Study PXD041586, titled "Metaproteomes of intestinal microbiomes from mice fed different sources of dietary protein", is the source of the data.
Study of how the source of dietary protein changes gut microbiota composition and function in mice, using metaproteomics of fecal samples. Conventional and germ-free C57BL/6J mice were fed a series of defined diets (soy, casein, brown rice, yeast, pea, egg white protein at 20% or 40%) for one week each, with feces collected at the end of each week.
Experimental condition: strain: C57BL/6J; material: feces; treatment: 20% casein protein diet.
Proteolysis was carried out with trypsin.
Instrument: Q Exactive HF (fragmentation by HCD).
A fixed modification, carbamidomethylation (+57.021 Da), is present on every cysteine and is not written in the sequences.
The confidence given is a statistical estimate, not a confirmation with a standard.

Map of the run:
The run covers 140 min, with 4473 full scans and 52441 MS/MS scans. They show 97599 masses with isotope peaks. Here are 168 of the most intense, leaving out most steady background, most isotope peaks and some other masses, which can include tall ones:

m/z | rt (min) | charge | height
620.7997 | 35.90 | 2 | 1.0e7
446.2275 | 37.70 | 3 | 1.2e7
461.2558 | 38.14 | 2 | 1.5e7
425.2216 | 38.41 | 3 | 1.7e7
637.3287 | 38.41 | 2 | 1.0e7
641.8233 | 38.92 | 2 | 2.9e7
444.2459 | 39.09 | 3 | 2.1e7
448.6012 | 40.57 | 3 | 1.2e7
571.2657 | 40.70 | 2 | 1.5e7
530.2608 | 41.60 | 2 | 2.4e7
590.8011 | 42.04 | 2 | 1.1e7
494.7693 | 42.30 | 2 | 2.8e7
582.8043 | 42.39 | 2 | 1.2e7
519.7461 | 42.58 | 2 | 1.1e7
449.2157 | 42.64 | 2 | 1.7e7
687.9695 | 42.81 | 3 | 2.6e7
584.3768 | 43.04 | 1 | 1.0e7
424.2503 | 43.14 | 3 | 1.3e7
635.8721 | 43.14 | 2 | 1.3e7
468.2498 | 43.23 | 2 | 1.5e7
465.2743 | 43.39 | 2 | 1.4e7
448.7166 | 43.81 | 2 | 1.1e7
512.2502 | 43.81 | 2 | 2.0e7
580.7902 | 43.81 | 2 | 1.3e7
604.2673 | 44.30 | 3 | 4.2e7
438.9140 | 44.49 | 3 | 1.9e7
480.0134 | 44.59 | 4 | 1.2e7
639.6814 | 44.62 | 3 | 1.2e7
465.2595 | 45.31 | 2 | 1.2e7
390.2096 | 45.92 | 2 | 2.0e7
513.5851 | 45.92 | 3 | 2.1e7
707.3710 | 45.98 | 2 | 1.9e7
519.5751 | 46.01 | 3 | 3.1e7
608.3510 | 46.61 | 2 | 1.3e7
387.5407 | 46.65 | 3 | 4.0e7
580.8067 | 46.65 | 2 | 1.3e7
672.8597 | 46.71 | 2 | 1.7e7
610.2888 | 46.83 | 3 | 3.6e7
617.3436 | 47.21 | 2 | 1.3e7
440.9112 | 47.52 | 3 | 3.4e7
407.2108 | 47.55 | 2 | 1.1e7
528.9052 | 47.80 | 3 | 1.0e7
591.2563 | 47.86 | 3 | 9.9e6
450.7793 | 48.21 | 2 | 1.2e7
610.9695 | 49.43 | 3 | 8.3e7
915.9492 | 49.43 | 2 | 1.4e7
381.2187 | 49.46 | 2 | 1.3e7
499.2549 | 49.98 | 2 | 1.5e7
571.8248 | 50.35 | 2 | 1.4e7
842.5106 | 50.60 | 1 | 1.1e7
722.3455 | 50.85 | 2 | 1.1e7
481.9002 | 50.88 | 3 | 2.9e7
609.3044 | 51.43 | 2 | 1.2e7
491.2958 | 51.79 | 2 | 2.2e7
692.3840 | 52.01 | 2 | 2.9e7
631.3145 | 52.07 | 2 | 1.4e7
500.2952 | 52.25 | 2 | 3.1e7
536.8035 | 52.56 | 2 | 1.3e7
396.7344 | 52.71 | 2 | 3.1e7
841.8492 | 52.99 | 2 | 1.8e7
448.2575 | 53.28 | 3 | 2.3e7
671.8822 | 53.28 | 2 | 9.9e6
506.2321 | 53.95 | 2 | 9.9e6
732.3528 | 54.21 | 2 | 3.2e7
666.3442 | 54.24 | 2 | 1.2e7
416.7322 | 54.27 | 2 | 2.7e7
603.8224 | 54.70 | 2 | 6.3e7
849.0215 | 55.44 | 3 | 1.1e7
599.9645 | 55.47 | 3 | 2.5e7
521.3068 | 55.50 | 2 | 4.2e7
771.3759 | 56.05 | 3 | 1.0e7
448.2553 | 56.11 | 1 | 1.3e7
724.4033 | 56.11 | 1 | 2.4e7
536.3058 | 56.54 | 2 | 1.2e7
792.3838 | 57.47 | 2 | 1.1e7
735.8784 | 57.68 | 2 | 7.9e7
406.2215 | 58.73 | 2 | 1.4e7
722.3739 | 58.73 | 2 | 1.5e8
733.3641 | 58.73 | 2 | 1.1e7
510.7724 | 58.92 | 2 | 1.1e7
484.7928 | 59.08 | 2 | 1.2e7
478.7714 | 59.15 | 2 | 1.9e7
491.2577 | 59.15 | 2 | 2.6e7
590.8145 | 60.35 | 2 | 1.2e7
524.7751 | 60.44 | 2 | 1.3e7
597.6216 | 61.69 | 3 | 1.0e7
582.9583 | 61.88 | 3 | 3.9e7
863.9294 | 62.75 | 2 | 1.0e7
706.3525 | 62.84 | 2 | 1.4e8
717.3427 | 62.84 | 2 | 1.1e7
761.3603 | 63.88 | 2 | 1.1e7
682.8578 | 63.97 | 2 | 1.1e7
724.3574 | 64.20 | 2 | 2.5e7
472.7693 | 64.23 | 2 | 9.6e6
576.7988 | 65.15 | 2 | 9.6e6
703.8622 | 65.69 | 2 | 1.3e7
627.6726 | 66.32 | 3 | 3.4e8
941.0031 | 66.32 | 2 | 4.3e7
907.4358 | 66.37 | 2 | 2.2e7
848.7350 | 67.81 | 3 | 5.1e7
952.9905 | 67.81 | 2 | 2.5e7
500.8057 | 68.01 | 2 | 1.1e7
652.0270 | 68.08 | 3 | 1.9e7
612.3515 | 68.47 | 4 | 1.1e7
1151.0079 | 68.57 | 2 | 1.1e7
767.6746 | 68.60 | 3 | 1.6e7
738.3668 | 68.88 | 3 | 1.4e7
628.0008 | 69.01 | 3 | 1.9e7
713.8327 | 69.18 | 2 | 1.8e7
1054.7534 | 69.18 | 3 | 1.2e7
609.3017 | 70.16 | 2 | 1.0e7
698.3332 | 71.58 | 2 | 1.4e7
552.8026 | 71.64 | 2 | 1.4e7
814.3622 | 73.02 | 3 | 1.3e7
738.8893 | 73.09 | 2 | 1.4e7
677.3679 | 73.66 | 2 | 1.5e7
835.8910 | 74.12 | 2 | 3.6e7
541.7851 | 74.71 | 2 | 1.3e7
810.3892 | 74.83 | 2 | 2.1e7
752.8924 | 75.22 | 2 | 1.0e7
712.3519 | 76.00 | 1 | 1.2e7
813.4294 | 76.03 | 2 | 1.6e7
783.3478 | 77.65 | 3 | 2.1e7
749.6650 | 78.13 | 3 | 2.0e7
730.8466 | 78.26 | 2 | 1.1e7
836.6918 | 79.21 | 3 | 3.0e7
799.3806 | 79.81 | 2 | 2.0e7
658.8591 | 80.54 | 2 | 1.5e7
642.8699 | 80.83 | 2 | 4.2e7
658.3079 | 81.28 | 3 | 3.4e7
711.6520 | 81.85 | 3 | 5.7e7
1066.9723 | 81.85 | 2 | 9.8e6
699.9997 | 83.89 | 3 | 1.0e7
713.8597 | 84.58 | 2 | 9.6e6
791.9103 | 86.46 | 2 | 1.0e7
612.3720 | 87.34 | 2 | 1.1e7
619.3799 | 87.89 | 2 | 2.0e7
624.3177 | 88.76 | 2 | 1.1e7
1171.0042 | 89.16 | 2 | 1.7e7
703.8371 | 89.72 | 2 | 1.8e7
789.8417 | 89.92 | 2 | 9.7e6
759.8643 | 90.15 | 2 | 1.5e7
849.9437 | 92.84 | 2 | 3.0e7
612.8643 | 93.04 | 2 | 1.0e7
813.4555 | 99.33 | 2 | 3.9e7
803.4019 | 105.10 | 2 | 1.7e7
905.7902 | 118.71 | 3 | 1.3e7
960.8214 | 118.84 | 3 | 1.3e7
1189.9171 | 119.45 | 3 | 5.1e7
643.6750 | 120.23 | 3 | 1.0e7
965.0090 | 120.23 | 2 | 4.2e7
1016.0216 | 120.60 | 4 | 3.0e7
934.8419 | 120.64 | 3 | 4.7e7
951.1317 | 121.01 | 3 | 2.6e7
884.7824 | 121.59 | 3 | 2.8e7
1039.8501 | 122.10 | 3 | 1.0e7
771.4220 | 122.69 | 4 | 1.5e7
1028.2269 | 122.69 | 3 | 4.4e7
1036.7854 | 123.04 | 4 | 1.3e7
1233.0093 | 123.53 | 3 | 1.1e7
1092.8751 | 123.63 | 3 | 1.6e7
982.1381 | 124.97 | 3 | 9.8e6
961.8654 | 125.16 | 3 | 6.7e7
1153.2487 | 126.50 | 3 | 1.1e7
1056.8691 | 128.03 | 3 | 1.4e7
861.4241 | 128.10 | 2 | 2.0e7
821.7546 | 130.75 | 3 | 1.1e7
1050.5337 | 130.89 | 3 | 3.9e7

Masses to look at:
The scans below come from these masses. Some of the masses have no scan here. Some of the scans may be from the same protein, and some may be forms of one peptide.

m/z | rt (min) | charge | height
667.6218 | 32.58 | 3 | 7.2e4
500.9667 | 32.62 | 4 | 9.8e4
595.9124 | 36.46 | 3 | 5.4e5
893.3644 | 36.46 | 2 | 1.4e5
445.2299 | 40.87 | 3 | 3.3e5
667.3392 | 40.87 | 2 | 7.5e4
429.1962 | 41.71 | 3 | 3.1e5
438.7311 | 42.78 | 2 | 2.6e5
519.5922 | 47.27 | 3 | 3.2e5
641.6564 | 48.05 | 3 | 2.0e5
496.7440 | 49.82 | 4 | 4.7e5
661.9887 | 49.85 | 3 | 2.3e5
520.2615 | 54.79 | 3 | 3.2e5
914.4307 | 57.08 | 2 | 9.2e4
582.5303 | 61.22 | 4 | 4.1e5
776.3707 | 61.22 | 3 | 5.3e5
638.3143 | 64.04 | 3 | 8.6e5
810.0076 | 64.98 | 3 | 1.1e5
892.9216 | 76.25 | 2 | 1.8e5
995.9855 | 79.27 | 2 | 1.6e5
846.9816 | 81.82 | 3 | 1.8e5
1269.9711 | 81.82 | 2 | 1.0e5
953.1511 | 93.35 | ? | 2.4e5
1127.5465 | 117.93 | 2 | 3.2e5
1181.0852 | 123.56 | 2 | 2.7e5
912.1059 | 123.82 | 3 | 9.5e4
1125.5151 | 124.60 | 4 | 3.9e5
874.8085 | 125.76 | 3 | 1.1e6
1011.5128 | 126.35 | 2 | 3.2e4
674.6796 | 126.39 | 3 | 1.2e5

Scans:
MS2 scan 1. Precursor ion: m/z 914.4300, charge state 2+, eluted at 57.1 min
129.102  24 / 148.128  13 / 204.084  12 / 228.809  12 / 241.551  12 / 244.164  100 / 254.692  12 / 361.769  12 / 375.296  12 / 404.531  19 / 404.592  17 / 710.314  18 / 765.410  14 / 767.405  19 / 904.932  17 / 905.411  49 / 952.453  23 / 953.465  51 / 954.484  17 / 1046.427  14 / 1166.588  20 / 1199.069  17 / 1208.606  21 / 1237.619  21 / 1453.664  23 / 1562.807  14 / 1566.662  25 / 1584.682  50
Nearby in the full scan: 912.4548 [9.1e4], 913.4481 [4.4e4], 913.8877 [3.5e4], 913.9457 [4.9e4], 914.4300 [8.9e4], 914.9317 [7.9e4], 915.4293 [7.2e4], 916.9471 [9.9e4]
Fragment ions: 129.10 -> y1-H2O; 244.16 -> y2; 767.41 -> y7; 905.41 -> p-H2O++; 953.47 -> y8; 1166.59 -> y10; 1237.62 -> y11; 1566.66 -> b15-H2O; 1584.68 -> b15
Putative IDs:
* ESGTTDANVWTGLHDPK (90%)

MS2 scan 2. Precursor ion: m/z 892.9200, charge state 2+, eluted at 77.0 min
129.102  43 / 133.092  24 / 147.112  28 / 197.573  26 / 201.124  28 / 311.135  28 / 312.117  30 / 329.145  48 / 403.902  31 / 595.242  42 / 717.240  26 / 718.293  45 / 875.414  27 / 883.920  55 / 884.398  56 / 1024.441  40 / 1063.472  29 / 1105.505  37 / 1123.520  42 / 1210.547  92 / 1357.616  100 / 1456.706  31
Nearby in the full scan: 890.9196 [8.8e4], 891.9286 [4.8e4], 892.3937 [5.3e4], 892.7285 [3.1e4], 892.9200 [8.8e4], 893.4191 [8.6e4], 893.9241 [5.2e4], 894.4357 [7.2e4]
Fragment ions: 129.10 -> y1-H2O; 147.11 -> y1; 201.12 -> y2-NH3; 311.14 -> b3-H2O; 312.12 -> b3-NH3; 329.15 -> b3; 875.41 -> b8; 883.92 -> p-H2O++; 884.40 -> p-NH3++; 1024.44 -> y9; 1105.51 -> y10-H2O; 1123.52 -> y10; 1210.55 -> y11; 1357.62 -> y12; 1456.71 -> y13
Putative IDs:
* QAEVFSVNFAESEEAK (90%)

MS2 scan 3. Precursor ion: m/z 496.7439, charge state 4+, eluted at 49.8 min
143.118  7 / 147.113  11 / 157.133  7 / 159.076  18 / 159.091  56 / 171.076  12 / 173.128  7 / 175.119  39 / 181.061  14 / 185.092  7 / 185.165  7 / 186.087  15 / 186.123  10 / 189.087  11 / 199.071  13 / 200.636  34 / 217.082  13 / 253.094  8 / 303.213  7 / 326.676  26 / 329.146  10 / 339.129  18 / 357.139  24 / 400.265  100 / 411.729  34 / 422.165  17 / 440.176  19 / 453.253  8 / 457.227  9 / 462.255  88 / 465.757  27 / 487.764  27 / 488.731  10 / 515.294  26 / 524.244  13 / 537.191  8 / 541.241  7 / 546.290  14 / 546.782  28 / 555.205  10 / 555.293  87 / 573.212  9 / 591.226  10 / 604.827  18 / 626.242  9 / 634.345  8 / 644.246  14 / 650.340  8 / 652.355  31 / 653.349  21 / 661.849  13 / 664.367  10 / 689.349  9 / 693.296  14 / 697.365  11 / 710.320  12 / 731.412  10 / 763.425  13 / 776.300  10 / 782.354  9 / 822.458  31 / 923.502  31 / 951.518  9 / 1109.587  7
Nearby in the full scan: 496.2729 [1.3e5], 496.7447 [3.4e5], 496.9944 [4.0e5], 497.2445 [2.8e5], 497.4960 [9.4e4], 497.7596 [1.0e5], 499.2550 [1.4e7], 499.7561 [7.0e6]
Compared with scan 1, this peptide measures about 156.10 Da heavier. Shifted by that mass: scan 1's y2 to 400.27 (y3 here), y7 to 923.50 (y8 here), y8 to 1109.59 (y9 here).
Fragment ions: 159.08 -> internal GT; 159.09 -> imm W; 175.12 -> y1; 186.09 -> internal AN; 189.09 -> a2; 199.07 -> b2-H2O; 200.64 -> y3++; 217.08 -> b2; 253.09 -> internal HD; 303.21 -> y2; 326.68 -> y5++; 357.14 -> b4-H2O; 400.27 -> y3; 411.73 -> y7++; 453.25 -> y8-H2O++; 462.26 -> y8++; 515.29 -> y4; 546.29 -> y9-H2O++; 546.78 -> y9-NH3++; 555.29 -> y9++; 573.21 -> b6-H2O; 591.23 -> b6; 604.83 -> y10++; 634.35 -> y5-H2O; 644.25 -> b7-H2O; 652.36 -> y5; 653.35 -> y11-NH3++; 661.85 -> y11++; 697.37 -> y12++; 776.30 -> b8; 822.46 -> y7; 923.50 -> y8; 1109.59 -> y9
Putative IDs:
* ESGTTDANVWTGLHDPKR (99%)

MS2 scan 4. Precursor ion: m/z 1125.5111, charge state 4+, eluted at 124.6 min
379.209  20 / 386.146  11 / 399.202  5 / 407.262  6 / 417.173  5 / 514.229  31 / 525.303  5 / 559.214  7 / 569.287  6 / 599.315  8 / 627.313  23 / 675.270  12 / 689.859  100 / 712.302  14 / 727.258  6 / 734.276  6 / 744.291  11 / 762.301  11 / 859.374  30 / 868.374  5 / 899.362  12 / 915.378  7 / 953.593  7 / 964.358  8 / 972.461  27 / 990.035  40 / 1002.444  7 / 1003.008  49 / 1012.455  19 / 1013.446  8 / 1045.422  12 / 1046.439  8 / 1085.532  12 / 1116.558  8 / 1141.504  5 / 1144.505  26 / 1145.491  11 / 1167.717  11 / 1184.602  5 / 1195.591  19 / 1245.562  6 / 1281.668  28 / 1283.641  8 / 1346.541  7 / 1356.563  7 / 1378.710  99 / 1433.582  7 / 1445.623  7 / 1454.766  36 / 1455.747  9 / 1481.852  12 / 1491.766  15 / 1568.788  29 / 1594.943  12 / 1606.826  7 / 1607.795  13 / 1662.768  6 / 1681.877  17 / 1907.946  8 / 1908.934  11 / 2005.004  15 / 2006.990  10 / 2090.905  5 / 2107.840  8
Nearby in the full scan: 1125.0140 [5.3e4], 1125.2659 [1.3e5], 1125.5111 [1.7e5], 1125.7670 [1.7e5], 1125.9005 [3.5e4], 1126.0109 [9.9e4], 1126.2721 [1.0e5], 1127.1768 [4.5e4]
Fragment ions: 379.21 -> y3; 386.15 -> internal PQC; 399.20 -> internal PPGF; 407.26 -> internal LPPV; 417.17 -> internal PGFD; 514.23 -> internal PPGFD; 627.31 -> internal PPGFDL; 675.27 -> b6; 689.86 -> y12++; 712.30 -> y6; 744.29 -> b7-H2O; 762.30 -> b7; 859.37 -> b8; 972.46 -> y8; 1003.01 -> y18++; 1045.42 -> b9; 1085.53 -> y9; 1144.51 -> b10; 1184.60 -> y10; 1195.59 -> y21++; 1245.56 -> b11; 1281.67 -> y11; 1356.56 -> b12-H2O; 1378.71 -> y12; 1445.62 -> b13; 1491.77 -> y13; 1606.83 -> y14; 1907.95 -> y17; 1908.93 -> y17 iso1; 2005.00 -> y18; 2107.84 -> b19
Putative IDs:
* TVCQGESPWVTEACASSQEPQCPPGFDLPPVILFSMDGFR via the M+2 peak (65%)
* TVCQGESPWVTEACASSQ[+0.9840]EPQCPPGFDLPPVILFSMDGFR via the M+1 peak (15%)
* TVCQGESPWVTEACASSQEPQ[+0.9840]CPPGFDLPPVILFSMDGFR via the M+1 peak (5%)
The 1 Da shift has two readings: isotope or deamidation.

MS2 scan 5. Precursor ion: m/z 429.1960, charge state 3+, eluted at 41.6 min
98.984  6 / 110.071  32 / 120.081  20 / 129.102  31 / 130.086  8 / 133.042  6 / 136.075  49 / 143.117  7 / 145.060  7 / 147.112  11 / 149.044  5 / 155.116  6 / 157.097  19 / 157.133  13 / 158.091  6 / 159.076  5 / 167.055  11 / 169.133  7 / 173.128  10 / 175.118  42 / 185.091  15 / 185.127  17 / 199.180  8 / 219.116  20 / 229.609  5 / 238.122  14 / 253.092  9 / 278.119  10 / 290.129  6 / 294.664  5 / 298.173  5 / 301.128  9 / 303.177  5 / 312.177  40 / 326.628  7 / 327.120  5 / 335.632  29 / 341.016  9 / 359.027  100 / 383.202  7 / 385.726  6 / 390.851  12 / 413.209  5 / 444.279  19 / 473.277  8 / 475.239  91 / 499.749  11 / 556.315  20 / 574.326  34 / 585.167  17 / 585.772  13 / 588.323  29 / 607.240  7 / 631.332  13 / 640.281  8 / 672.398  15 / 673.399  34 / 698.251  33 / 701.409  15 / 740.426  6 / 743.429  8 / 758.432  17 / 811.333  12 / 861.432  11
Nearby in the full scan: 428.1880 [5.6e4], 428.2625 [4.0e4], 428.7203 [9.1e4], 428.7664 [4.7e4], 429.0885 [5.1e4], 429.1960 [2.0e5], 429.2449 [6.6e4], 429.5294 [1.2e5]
Fragment ions: 110.07 -> imm H; 133.04 -> imm C(cam); 136.08 -> imm Y; 145.06 -> a2; 158.09 -> y1-NH3; 175.12 -> y1; 229.61 -> y3-NH3++; 238.12 -> y3++; 253.09 -> internal DH; 294.66 -> y4++; 301.13 -> internal YH; 312.18 -> y2; 390.85 -> y9+++; 475.24 -> y3; 499.75 -> y7++; 585.17 -> b5; 585.77 -> y9++; 588.32 -> y4; 698.25 -> b6; 701.41 -> y5; 811.33 -> b7; 861.43 -> y6
Putative IDs:
* N[+0.9840]GDHCLLYHR (99%)

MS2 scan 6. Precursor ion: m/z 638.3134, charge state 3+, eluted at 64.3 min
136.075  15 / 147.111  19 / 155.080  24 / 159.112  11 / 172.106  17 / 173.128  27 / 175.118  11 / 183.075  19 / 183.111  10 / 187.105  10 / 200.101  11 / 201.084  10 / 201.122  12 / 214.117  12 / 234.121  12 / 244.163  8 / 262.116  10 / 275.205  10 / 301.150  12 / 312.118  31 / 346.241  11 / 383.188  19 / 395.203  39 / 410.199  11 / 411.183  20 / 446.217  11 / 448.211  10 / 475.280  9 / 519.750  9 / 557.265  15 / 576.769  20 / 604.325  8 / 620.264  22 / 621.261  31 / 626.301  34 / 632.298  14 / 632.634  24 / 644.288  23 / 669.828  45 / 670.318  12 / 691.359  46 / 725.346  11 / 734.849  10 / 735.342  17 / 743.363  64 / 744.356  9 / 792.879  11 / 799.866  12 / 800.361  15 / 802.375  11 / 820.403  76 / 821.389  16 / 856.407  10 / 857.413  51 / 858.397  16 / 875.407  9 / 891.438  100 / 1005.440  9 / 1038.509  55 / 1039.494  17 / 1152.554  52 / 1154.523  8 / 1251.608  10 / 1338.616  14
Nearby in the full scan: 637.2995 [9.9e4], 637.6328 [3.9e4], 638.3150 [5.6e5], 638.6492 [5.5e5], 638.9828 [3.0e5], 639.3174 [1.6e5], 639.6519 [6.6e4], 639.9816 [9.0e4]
Compared with scan 2, this peptide measures about 128.09 Da heavier. Recurring here: that scan's y1. Moved by the same mass: that scan's y9 to 1152.55 (y10 here), y10 to 1251.61 (y11 here), y11 to 1338.62 (y12 here).
Fragment ions: 147.11 -> y1; 159.11 -> internal SV-CO; 172.11 -> a2; 183.08 -> b2-NH3; 187.11 -> internal SV; 200.10 -> b2; 201.08 -> internal AE; 214.12 -> internal VN; 234.12 -> internal NF-CO; 262.12 -> internal NF; 275.21 -> y2; 301.15 -> a3; 312.12 -> b3-NH3; 346.24 -> y3; 410.20 -> b4-H2O; 411.18 -> b4-NH3; 446.22 -> y8++; 475.28 -> y4; 519.75 -> y9++; 557.27 -> b5-H2O; 576.77 -> y10++; 604.33 -> y5; 626.30 -> y11++; 632.30 -> p-H2O+++; 632.63 -> p-NH3+++; 644.29 -> b6-H2O; 669.83 -> y12++; 691.36 -> y6; 734.85 -> y13-NH3++; 743.36 -> y13++; 744.36 -> b7-NH3; 792.88 -> y14++; 802.38 -> y7-H2O; 820.40 -> y7; 857.41 -> y15++; 858.40 -> b8-NH3; 875.41 -> b16-NH3++; 891.44 -> y8; 1005.44 -> b9-NH3; 1038.51 -> y9; 1152.55 -> y10; 1251.61 -> y11; 1338.62 -> y12
Putative IDs:
* QAEVFSVNFAESEEAKK (99%)

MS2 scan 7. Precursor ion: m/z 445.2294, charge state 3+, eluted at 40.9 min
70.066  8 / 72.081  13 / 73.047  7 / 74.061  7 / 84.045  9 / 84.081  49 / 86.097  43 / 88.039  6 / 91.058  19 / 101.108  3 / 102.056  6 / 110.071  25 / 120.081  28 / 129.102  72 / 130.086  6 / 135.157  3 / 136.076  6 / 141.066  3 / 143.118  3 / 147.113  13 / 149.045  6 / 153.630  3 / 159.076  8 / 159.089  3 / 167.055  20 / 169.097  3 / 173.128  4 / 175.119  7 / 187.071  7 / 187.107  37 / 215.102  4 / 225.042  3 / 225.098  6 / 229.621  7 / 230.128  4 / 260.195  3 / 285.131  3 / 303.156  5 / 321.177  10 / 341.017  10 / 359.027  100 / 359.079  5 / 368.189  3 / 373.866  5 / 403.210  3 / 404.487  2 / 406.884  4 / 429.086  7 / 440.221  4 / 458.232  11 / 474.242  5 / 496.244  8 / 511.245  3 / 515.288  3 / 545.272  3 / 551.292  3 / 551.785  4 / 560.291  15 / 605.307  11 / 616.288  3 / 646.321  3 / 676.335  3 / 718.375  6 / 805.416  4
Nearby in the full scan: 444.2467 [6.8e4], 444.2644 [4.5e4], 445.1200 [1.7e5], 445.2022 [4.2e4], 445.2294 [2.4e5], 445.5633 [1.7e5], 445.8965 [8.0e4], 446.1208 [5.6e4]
Fragment ions: 72.08 -> imm V; 74.06 -> y1++; 84.05 -> imm E-H2O; 84.08 -> imm K-NH3; 86.10 -> imm L/I; 88.04 -> a1; 101.11 -> imm K; 102.06 -> imm E; 110.07 -> imm H; 120.08 -> imm F; 129.10 -> y1-H2O; 130.09 -> y1-NH3; 147.11 -> y1; 187.11 -> a2; 215.10 -> b2; 229.62 -> y4++; 303.16 -> y5++; 321.18 -> y3; 373.87 -> y10+++; 403.21 -> y7++; 406.88 -> y11+++; 440.22 -> y4-H2O; 458.23 -> y4; 496.24 -> y9++; 511.25 -> b5-H2O; 551.29 -> y10-H2O++; 551.79 -> y10-NH3++; 560.29 -> y10++; 605.31 -> y5; 616.29 -> b6; 718.38 -> y6; 805.42 -> y7
Putative IDs:
* DVKGESLFHSSK (99%)

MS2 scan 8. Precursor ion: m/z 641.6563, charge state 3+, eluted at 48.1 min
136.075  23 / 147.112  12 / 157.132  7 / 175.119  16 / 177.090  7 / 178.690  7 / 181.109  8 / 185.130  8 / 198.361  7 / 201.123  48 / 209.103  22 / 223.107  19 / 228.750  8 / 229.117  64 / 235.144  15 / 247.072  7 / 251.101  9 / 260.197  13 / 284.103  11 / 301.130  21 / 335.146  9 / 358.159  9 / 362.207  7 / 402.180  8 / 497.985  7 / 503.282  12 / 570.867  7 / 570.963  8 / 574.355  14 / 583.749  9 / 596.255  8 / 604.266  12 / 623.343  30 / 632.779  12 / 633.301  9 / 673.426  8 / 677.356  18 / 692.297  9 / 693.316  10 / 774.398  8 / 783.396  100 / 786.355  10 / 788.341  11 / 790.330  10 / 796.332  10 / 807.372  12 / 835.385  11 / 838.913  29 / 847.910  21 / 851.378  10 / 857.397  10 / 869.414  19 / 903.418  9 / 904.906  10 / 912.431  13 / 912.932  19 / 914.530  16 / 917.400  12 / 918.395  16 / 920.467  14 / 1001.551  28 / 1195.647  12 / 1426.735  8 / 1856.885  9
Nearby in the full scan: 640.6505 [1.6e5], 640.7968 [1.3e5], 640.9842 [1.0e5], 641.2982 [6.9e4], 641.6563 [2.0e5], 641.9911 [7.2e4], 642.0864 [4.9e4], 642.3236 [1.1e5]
Fragment ions: 147.11 -> y1; 201.12 -> a2; 229.12 -> b2; 260.20 -> y2; 358.16 -> b3; 574.36 -> y6; 673.43 -> y7; 677.36 -> y15++; 774.40 -> y17-H2O++; 783.40 -> y17++; 838.91 -> y18-H2O++; 847.91 -> y18++; 912.43 -> y19++; 912.93 -> y19++ iso1; 914.53 -> y10; 1001.55 -> y11; 1195.65 -> y13
Putative IDs:
* VEEPDSAGHSSGPVSAGVIK (99%)

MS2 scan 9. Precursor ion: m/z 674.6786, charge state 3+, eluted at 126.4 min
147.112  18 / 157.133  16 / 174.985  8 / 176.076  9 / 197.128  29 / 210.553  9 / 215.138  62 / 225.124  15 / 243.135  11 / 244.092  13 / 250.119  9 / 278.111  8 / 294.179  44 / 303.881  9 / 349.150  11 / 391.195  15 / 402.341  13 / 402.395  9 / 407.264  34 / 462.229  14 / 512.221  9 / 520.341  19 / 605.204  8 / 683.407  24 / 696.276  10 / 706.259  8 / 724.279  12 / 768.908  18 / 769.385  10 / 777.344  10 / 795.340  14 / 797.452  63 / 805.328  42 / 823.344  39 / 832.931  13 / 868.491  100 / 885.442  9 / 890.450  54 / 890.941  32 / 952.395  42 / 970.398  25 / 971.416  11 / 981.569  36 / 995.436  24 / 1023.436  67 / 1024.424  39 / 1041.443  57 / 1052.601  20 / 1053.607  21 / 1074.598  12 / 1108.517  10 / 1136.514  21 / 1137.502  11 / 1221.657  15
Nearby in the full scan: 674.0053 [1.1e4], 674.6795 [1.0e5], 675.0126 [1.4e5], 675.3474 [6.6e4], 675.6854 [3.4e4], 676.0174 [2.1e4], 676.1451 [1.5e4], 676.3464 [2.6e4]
Fragment ions: 147.11 -> y1; 215.14 -> a2; 225.12 -> b2-H2O; 243.14 -> b2; 244.09 -> internal DQ; 250.12 -> internal NY-CO; 278.11 -> internal NY; 294.18 -> y2; 349.15 -> internal ANY; 391.20 -> internal NYI; 407.26 -> y3; 462.23 -> internal LANY; 520.34 -> y4; 683.41 -> y5; 696.28 -> a6; 706.26 -> b6-H2O; 724.28 -> b6; 768.91 -> y13++; 795.34 -> a7; 797.45 -> y6; 805.33 -> b7-H2O; 823.34 -> b7; 832.93 -> y14++; 868.49 -> y7; 890.45 -> y15++; 952.40 -> b8-H2O; 970.40 -> b8; 981.57 -> y8; 1023.44 -> b9-H2O; 1024.42 -> b9-NH3; 1041.44 -> b9; 1052.60 -> y9; 1053.61 -> y9 iso1; 1136.51 -> b10-H2O; 1137.50 -> b10-NH3
Putative IDs:
* ELDQDTVFALANYILFK with a sodium ion in place of a proton (+21.982 Da) (unlocalised) (90%)

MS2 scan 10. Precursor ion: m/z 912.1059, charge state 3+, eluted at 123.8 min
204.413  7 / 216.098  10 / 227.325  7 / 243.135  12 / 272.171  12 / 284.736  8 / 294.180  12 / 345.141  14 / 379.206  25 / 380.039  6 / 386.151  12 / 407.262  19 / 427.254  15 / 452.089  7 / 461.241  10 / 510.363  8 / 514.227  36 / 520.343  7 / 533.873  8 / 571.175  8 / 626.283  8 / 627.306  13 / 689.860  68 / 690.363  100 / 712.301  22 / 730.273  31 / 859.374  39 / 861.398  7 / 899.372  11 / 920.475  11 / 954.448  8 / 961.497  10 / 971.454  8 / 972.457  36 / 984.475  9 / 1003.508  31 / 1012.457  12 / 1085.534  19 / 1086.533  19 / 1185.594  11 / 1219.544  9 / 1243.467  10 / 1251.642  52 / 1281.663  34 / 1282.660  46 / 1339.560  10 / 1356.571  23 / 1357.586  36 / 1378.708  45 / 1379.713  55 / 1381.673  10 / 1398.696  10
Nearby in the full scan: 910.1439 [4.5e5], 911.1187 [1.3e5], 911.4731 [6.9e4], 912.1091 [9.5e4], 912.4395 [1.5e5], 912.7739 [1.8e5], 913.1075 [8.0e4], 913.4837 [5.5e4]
Fragment ions: 216.10 -> b2; 294.18 -> internal PPV; 345.14 -> b3; 379.21 -> y3; 407.26 -> internal LPPV; 514.23 -> internal PPGFD; 520.34 -> internal PPVIL; 627.31 -> internal PPGFDL; 689.86 -> y12++; 690.36 -> y12++ iso1; 712.30 -> y6; 730.27 -> b6; 859.37 -> y7; 954.45 -> y8-H2O; 972.46 -> y8; 1085.53 -> y9; 1086.53 -> y9 iso1; 1281.66 -> y11; 1282.66 -> y11 iso1; 1339.56 -> b12-NH3; 1356.57 -> b12; 1378.71 -> y12; 1379.71 -> y12 iso1
Putative IDs:
* SQEPQCPPGFDLPPVILFSMDGFR (90%)

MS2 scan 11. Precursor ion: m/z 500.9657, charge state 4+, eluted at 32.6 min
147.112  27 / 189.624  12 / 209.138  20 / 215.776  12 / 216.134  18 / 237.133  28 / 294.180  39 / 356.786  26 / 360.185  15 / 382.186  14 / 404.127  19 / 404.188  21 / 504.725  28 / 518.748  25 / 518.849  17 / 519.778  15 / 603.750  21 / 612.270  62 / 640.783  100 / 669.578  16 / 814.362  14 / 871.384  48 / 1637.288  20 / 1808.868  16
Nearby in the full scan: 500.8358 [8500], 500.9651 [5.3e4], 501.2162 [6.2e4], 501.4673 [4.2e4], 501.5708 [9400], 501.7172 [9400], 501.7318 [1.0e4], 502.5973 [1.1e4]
Fragment ions: 147.11 -> y1; 216.13 -> b2; 294.18 -> y2; 360.19 -> b4; 504.73 -> y8++; 603.75 -> y11-NH3++; 612.27 -> y11++; 640.78 -> y12++; 814.36 -> y6; 871.38 -> y7
Putative IDs:
* SKGSSNCGGGTHGYNNEFK (90%)

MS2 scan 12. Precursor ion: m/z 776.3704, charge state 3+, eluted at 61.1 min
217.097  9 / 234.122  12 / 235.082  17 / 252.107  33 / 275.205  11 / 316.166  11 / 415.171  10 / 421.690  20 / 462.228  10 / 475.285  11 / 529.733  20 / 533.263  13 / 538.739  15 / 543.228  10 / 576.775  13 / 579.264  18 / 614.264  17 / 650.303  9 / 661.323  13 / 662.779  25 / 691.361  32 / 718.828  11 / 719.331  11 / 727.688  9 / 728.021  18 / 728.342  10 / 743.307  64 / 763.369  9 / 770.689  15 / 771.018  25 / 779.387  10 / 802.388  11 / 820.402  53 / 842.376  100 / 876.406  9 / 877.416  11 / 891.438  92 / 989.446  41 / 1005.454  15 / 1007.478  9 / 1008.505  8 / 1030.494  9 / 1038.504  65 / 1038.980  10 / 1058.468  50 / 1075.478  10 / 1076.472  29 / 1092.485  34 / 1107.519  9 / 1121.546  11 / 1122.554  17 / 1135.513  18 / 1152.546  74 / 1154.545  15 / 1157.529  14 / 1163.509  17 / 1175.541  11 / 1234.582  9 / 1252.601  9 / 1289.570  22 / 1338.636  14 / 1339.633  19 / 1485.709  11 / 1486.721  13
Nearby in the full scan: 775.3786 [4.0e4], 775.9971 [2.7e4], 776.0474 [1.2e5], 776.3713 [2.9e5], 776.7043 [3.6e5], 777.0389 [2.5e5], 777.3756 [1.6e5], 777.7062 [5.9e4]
Relative to scan 6, this peptide measures about 414.17 Da heavier. The peaks in common include scan 6's y4, y6, y7, y8, y9, y10, y10++ and y12. Shifted by that mass: scan 6's b2 to 614.26 (b5 here).
Fragment ions: 235.08 -> b2-NH3; 252.11 -> b2; 275.21 -> y2; 415.17 -> b3; 421.69 -> b7++; 475.29 -> y4; 529.73 -> b9-H2O++; 538.74 -> b9++; 543.23 -> b4; 576.78 -> y10++; 579.26 -> b10-H2O++; 614.26 -> b5; 691.36 -> y6; 718.83 -> b12++; 719.33 -> b12++ iso1; 743.31 -> b6; 770.69 -> p-NH3+++; 771.02 -> p-NH3+++ iso1; 802.39 -> y7-H2O; 820.40 -> y7; 842.38 -> b7; 891.44 -> y8; 989.45 -> b8; 1038.50 -> y9; 1058.47 -> b9-H2O; 1076.47 -> b9; 1135.51 -> y10-NH3; 1152.55 -> y10; 1157.53 -> b10-H2O; 1175.54 -> b10; 1234.58 -> y11-NH3; 1289.57 -> b11; 1338.64 -> y12; 1339.63 -> y12 iso1; 1485.71 -> y13; 1486.72 -> y13 iso1
Putative IDs:
* NHYQAEVFSVNFAESEEAKK (98%)

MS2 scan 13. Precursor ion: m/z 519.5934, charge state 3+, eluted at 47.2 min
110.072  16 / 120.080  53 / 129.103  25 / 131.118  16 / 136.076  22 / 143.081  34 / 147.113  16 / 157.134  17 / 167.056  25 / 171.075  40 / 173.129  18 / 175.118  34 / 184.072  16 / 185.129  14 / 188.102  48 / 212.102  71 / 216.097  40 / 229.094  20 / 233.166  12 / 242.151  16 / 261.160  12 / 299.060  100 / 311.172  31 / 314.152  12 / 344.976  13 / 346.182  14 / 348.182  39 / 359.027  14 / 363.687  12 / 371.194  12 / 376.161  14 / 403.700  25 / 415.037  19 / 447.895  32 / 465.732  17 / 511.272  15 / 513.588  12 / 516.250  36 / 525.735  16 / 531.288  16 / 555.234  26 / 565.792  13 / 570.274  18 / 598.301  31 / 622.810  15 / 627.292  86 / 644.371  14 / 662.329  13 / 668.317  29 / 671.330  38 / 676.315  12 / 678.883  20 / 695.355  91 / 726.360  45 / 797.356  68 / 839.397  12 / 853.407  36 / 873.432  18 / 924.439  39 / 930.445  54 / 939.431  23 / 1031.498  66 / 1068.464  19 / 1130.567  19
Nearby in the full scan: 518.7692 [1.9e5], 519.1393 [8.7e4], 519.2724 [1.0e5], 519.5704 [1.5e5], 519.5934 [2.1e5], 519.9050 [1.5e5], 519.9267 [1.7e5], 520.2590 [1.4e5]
Fragment ions: 110.07 -> imm H; 120.08 -> imm F; 175.12 -> y1; 229.09 -> b2; 348.18 -> y6++; 403.70 -> y7-H2O++; 511.27 -> y4; 513.59 -> p-NH3+++; 598.30 -> y5; 622.81 -> b11++; 695.36 -> y6; 939.43 -> y8
Putative IDs:
* NNLFKDEPSAQHR via the M+1 peak (99%)

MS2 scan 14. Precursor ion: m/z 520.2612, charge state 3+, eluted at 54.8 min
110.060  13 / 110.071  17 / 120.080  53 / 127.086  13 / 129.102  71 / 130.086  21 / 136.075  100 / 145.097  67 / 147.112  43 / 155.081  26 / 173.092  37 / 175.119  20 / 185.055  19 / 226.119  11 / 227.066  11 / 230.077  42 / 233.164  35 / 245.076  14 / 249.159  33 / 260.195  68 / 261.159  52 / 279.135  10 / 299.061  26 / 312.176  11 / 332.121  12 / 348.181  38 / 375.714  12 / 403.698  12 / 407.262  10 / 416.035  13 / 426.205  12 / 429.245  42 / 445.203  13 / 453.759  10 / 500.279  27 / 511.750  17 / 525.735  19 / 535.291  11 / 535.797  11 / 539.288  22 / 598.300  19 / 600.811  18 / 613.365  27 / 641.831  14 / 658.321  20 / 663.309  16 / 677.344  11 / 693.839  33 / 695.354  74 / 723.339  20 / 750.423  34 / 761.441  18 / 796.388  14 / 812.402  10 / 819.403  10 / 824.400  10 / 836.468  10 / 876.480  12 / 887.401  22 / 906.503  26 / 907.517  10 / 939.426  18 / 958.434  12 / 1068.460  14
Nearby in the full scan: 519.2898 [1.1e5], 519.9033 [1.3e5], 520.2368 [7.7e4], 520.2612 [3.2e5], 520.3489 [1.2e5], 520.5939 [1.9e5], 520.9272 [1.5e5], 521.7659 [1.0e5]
Fragment ions: 110.07 -> imm H; 120.08 -> imm F; 175.12 -> y1; 230.08 -> b2; 312.18 -> y2; 348.18 -> y6++; 403.70 -> y7-H2O++; 598.30 -> y5; 677.34 -> y6-H2O; 695.35 -> y6; 824.40 -> y7; 939.43 -> y8
Putative IDs:
* NN[+0.9840]LFKDEPSAQHR via the M+2 peak (40%)
* N[+0.9840]NLFKDEPSAQHR via the M+2 peak (25%)
* NNLFKDEPSAQHR via the M+3 peak (20%)
The 1 Da shift has two readings: isotope or deamidation.

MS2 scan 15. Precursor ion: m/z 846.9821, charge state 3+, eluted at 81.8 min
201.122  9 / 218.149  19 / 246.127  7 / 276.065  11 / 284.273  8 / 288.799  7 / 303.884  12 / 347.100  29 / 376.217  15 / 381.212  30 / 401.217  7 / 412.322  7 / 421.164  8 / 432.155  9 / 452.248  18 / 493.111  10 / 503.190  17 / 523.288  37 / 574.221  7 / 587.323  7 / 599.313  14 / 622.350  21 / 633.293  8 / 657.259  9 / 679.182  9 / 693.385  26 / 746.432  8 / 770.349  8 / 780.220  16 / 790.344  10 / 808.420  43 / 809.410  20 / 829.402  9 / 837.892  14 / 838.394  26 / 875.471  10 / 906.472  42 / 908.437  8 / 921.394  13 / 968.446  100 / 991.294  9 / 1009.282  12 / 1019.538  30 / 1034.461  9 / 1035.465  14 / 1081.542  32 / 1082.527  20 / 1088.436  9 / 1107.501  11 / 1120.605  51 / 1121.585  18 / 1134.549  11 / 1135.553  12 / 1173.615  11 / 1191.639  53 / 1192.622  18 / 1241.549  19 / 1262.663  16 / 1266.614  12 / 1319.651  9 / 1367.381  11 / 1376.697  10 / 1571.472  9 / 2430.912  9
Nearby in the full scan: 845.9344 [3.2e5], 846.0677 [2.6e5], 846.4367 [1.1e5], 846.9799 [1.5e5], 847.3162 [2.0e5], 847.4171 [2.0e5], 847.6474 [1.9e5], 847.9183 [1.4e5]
Fragment ions: 201.12 -> y2-NH3; 218.15 -> y2; 347.10 -> b3; 381.21 -> y3; 452.25 -> y4; 493.11 -> internal CGCD; 523.29 -> y5; 622.35 -> y6; 679.18 -> b6; 693.39 -> y7; 780.22 -> b7; 808.42 -> y8; 968.45 -> y9; 991.29 -> b10-H2O; 1009.28 -> b10; 1081.54 -> y10; 1241.55 -> y11; 1571.47 -> b14
Putative IDs:
* DACGCDTGGDCECLCDAVAAYAK (99%)
Likely also present: ADMGGAATICSAIVSAAK [z=2] - 376.22 -> y4; 432.16 -> b5; 503.19 -> b6; 746.43 -> y8; 906.47 -> y9; 1191.64 -> y12; 1262.66 -> y13

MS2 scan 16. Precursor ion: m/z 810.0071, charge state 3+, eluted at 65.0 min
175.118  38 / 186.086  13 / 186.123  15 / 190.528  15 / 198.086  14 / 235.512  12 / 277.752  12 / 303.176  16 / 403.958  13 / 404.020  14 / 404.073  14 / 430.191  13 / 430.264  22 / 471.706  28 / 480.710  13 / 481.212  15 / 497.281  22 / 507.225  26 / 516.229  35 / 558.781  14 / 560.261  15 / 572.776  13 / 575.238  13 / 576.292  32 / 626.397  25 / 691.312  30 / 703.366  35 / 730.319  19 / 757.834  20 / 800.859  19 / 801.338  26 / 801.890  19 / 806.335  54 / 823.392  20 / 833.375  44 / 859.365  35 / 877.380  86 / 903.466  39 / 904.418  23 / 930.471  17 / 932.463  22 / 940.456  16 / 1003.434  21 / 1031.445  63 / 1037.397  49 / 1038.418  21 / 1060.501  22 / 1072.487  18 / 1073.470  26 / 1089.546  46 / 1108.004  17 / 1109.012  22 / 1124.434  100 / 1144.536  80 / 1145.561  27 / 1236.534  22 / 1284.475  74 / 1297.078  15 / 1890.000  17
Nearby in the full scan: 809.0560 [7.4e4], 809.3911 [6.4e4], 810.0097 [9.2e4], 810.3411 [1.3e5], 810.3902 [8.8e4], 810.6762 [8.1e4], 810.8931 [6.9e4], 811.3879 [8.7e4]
Fragment ions: 175.12 -> y1; 303.18 -> y2; 430.19 -> b7++; 471.71 -> b8-H2O++; 480.71 -> b8++; 481.21 -> b8++ iso1; 507.23 -> b9-H2O++; 516.23 -> b9++; 572.78 -> b10++; 576.29 -> y4; 691.31 -> y5; 730.32 -> b6; 806.34 -> y6; 859.37 -> b7; 877.38 -> y7; 1031.45 -> b9; 1037.40 -> y8; 1124.43 -> y9; 1144.54 -> b10; 1284.48 -> y10
Putative IDs:
* CGENRLETALCSCADDCLQR (99%)

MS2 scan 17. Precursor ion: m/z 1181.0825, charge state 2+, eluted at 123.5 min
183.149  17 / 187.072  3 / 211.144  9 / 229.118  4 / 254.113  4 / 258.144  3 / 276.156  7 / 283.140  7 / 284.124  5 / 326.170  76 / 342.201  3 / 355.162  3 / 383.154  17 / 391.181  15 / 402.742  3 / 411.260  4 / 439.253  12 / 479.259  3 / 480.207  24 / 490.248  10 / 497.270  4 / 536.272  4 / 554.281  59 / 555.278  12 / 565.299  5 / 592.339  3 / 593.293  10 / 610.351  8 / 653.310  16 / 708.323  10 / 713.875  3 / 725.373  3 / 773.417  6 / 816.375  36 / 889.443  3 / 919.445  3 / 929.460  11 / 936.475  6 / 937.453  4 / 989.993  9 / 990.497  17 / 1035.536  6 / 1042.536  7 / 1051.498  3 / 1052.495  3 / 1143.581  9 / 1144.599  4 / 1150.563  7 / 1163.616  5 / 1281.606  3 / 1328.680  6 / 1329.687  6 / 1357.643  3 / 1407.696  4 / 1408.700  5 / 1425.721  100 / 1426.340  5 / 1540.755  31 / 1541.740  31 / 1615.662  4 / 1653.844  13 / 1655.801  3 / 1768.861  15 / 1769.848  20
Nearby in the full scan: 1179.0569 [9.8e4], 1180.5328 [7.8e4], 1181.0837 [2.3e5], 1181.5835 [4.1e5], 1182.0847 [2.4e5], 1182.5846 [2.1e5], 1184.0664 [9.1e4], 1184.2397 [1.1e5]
Fragment ions: 183.15 -> internal PL-CO; 187.07 -> internal GE; 211.14 -> internal PL; 229.12 -> internal LD; 254.11 -> b3; 258.14 -> y2-H2O; 276.16 -> y2; 283.14 -> internal PGQ; 284.12 -> internal GEP; 326.17 -> internal PLD; 342.20 -> internal LDL; 355.16 -> a4; 383.15 -> b4; 391.18 -> y3; 439.25 -> internal PLDL; 480.21 -> b5; 490.25 -> y4; 497.27 -> internal PGQTL; 554.28 -> internal PLDLD; 565.30 -> a6; 593.29 -> b6; 610.35 -> internal PGQTLI; 653.31 -> y5; 708.32 -> b7; 816.38 -> y6; 929.46 -> y7; 989.99 -> y17++; 990.50 -> y17++ iso1; 1042.54 -> y8; 1143.58 -> y9; 1328.68 -> y11; 1329.69 -> y11 iso1; 1407.70 -> y12-H2O; 1408.70 -> y12-NH3; 1425.72 -> y12; 1540.76 -> y13; 1653.84 -> y14; 1768.86 -> y15
Putative IDs:
* VN[-17.0265]GEPLDLDPGQTLIYYVDEK (70%)

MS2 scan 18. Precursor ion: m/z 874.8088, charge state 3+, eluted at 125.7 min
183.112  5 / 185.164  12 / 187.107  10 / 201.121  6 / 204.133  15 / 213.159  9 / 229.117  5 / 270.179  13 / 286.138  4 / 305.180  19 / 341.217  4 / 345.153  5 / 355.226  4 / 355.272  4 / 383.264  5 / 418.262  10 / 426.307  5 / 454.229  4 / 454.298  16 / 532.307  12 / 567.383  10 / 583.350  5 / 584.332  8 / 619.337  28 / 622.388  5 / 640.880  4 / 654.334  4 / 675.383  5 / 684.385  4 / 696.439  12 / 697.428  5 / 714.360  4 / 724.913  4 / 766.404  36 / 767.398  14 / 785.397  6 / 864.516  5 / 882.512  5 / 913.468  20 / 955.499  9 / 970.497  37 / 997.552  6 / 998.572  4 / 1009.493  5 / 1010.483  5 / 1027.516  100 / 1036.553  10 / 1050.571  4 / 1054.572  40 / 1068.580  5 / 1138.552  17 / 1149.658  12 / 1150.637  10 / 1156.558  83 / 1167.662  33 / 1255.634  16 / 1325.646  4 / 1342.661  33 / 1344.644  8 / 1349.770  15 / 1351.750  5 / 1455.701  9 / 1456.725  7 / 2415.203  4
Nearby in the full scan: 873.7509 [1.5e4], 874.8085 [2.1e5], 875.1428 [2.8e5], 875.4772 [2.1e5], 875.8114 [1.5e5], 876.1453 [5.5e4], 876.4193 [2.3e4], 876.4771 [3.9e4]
Fragment ions: -
Putative IDs: unknown

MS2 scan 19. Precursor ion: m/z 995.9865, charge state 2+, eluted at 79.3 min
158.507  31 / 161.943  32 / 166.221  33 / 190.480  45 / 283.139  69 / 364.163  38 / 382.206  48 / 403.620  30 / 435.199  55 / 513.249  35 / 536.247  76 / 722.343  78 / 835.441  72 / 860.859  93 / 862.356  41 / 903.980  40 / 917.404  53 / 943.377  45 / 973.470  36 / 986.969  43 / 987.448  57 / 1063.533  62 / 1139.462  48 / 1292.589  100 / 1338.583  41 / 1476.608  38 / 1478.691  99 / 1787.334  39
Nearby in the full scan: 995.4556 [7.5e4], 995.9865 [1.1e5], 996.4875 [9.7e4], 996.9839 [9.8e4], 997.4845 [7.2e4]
Fragment ions: 283.14 -> internal PNA; 364.16 -> y3; 382.21 -> b4; 435.20 -> y4; 513.25 -> b5; 536.25 -> y5; 722.34 -> y7; 835.44 -> y8; 986.97 -> p-H2O++; 987.45 -> p-NH3++; 1063.53 -> y10; 1292.59 -> y12; 1478.69 -> y14
Putative IDs:
* VPNAMSVNDEVLSVTACGK (90%)

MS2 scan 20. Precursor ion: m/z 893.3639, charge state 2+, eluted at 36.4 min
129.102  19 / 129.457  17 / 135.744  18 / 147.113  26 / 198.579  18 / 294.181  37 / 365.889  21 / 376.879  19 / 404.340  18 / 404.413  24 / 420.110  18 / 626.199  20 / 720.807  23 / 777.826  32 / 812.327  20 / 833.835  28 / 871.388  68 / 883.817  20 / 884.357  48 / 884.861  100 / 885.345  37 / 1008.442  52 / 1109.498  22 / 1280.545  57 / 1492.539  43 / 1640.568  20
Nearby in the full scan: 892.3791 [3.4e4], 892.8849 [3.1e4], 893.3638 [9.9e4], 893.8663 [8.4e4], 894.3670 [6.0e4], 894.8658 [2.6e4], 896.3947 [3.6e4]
Relative to scan 11, this peptide measures about 215.12 Da lighter. The peaks in common include scan 11's y1, y2 and y7.
Fragment ions: 129.10 -> y1-H2O; 147.11 -> y1; 294.18 -> y2; 720.81 -> y13++; 777.83 -> y14++; 812.33 -> y15-H2O++; 871.39 -> y7; 884.36 -> p-H2O++; 884.86 -> p-NH3++; 1008.44 -> y8; 1109.50 -> y9; 1280.55 -> y12; 1492.54 -> b15
Putative IDs:
* GSSNCGGGTHGYNNEFK (99%)

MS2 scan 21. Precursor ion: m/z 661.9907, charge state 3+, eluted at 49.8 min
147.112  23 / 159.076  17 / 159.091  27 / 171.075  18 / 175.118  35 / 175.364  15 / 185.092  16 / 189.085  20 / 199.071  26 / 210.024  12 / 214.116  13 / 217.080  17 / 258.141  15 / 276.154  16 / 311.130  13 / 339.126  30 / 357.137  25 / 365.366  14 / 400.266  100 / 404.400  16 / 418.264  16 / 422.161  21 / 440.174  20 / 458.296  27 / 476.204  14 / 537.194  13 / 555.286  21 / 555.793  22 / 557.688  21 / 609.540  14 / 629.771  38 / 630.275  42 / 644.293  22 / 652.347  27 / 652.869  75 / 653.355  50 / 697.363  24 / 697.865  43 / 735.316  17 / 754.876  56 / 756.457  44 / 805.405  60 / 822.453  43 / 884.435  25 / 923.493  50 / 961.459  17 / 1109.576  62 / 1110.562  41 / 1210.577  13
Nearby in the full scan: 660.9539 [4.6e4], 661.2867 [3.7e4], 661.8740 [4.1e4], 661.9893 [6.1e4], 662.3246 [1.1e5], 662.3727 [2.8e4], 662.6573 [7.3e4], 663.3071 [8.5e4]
Same neutral mass as scan 3, at another charge and at about the same time. The peaks in common include scan 3's y1, y3, y5, y7, y8, y9, y9++ and y12++.
Fragment ions: 159.08 -> internal GT; 159.09 -> imm W; 175.12 -> y1; 189.09 -> a2; 199.07 -> b2-H2O; 214.12 -> internal NV; 217.08 -> b2; 357.14 -> b4-H2O; 400.27 -> y3; 555.29 -> y9++; 555.79 -> y9++ iso1; 652.35 -> y5; 697.36 -> y12++; 754.88 -> y13++; 805.41 -> y14++; 822.45 -> y7; 884.44 -> y16++; 923.49 -> y8; 1109.58 -> y9
Putative IDs:
* ESGTTDANVWTGLHDPKR (99%)

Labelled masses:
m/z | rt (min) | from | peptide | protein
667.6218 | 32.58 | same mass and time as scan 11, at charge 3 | SKGSSNCGGGTHGYNNEFK | Enpp3
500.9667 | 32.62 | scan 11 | SKGSSNCGGGTHGYNNEFK | Enpp3
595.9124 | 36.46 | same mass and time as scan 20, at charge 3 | GSSNCGGGTHGYNNEFK | Enpp3
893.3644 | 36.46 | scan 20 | GSSNCGGGTHGYNNEFK | Enpp3
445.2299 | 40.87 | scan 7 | DVKGESLFHSSK | Epcam
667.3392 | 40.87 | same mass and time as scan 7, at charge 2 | DVKGESLFHSSK | Epcam
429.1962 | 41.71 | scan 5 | N[+0.9840]GDHCLLYHR | Enpp3
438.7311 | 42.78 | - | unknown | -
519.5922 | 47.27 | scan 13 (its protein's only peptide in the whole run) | NNLFKDEPSAQHR via the M+1 peak | Klk1b3 (rests on one peptide)
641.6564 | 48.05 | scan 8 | VEEPDSAGHSSGPVSAGVIK | Enpp3
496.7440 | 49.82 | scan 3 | ESGTTDANVWTGLHDPKR | Reg1
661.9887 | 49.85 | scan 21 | ESGTTDANVWTGLHDPKR | Reg1
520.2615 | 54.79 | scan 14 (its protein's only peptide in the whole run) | NN[+0.9840]LFKDEPSAQHR via the M+2 peak (uncertain) | Klk1b3 (rests on one peptide)
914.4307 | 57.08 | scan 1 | ESGTTDANVWTGLHDPK | Reg1
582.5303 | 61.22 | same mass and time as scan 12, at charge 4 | NHYQAEVFSVNFAESEEAKK | Serpina1b (or a close relative)
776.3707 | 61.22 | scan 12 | NHYQAEVFSVNFAESEEAKK | Serpina1b (or a close relative)
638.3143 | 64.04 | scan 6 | QAEVFSVNFAESEEAKK | Serpina1b (or a close relative)
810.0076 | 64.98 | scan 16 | CGENRLETALCSCADDCLQR | Enpp3
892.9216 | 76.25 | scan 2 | QAEVFSVNFAESEEAK | Serpina1b (or a close relative)
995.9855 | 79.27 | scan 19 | VPNAMSVNDEVLSVTACGK | Mug1
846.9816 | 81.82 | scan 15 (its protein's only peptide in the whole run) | DACGCDTGGDCECLCDAVAAYAK | Muc6 (rests on one peptide)
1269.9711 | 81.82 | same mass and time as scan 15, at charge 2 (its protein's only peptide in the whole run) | DACGCDTGGDCECLCDAVAAYAK | Muc6 (rests on one peptide)
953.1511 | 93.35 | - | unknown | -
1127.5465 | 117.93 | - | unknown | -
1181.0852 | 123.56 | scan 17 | VN[-17.0265]GEPLDLDPGQTLIYYVDEK (uncertain) | Epcam, if the peptide is right
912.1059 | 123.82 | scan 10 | SQEPQCPPGFDLPPVILFSMDGFR | Enpp3
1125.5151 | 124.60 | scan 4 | TVCQGESPWVTEACASSQEPQCPPGFDLPPVILFSMDGFR via the M+2 peak (uncertain) | Enpp3
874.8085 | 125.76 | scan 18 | unknown | -
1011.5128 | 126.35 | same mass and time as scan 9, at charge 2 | ELDQDTVFALANYILFK with a sodium ion in place of a proton (+21.982 Da) (unlocalised) | Serpina1b
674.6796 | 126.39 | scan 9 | ELDQDTVFALANYILFK and a sodium ion in place of a proton (+21.982 Da), position not fixed by the fragments | Serpina1b

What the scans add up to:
- Scans 1, 3 and 21: 2 peptides of Lithostathine-1 (Reg1, P43137, Mus musculus). These scans cover residues 89-106 of its 165 residues.
- Scans 2, 6, 9 and 12: 4 peptides of Alpha-1-antitrypsin 1-2 (Serpina1b, P22599, Mus musculus). These scans cover residues 154-173 and 193-209 of its 413 residues. 3 of the peptides could also come from a close relative.
- Scans 4, 5, 8, 10, 11, 16 and 20: 7 peptides of Ectonucleotide pyrophosphatase/phosphodiesterase family member 3 (Enpp3, Q6DYE8, Mus musculus). These scans cover residues 103-122, 131-170, 321-340, 471-489 and 619-628 of its 874 residues.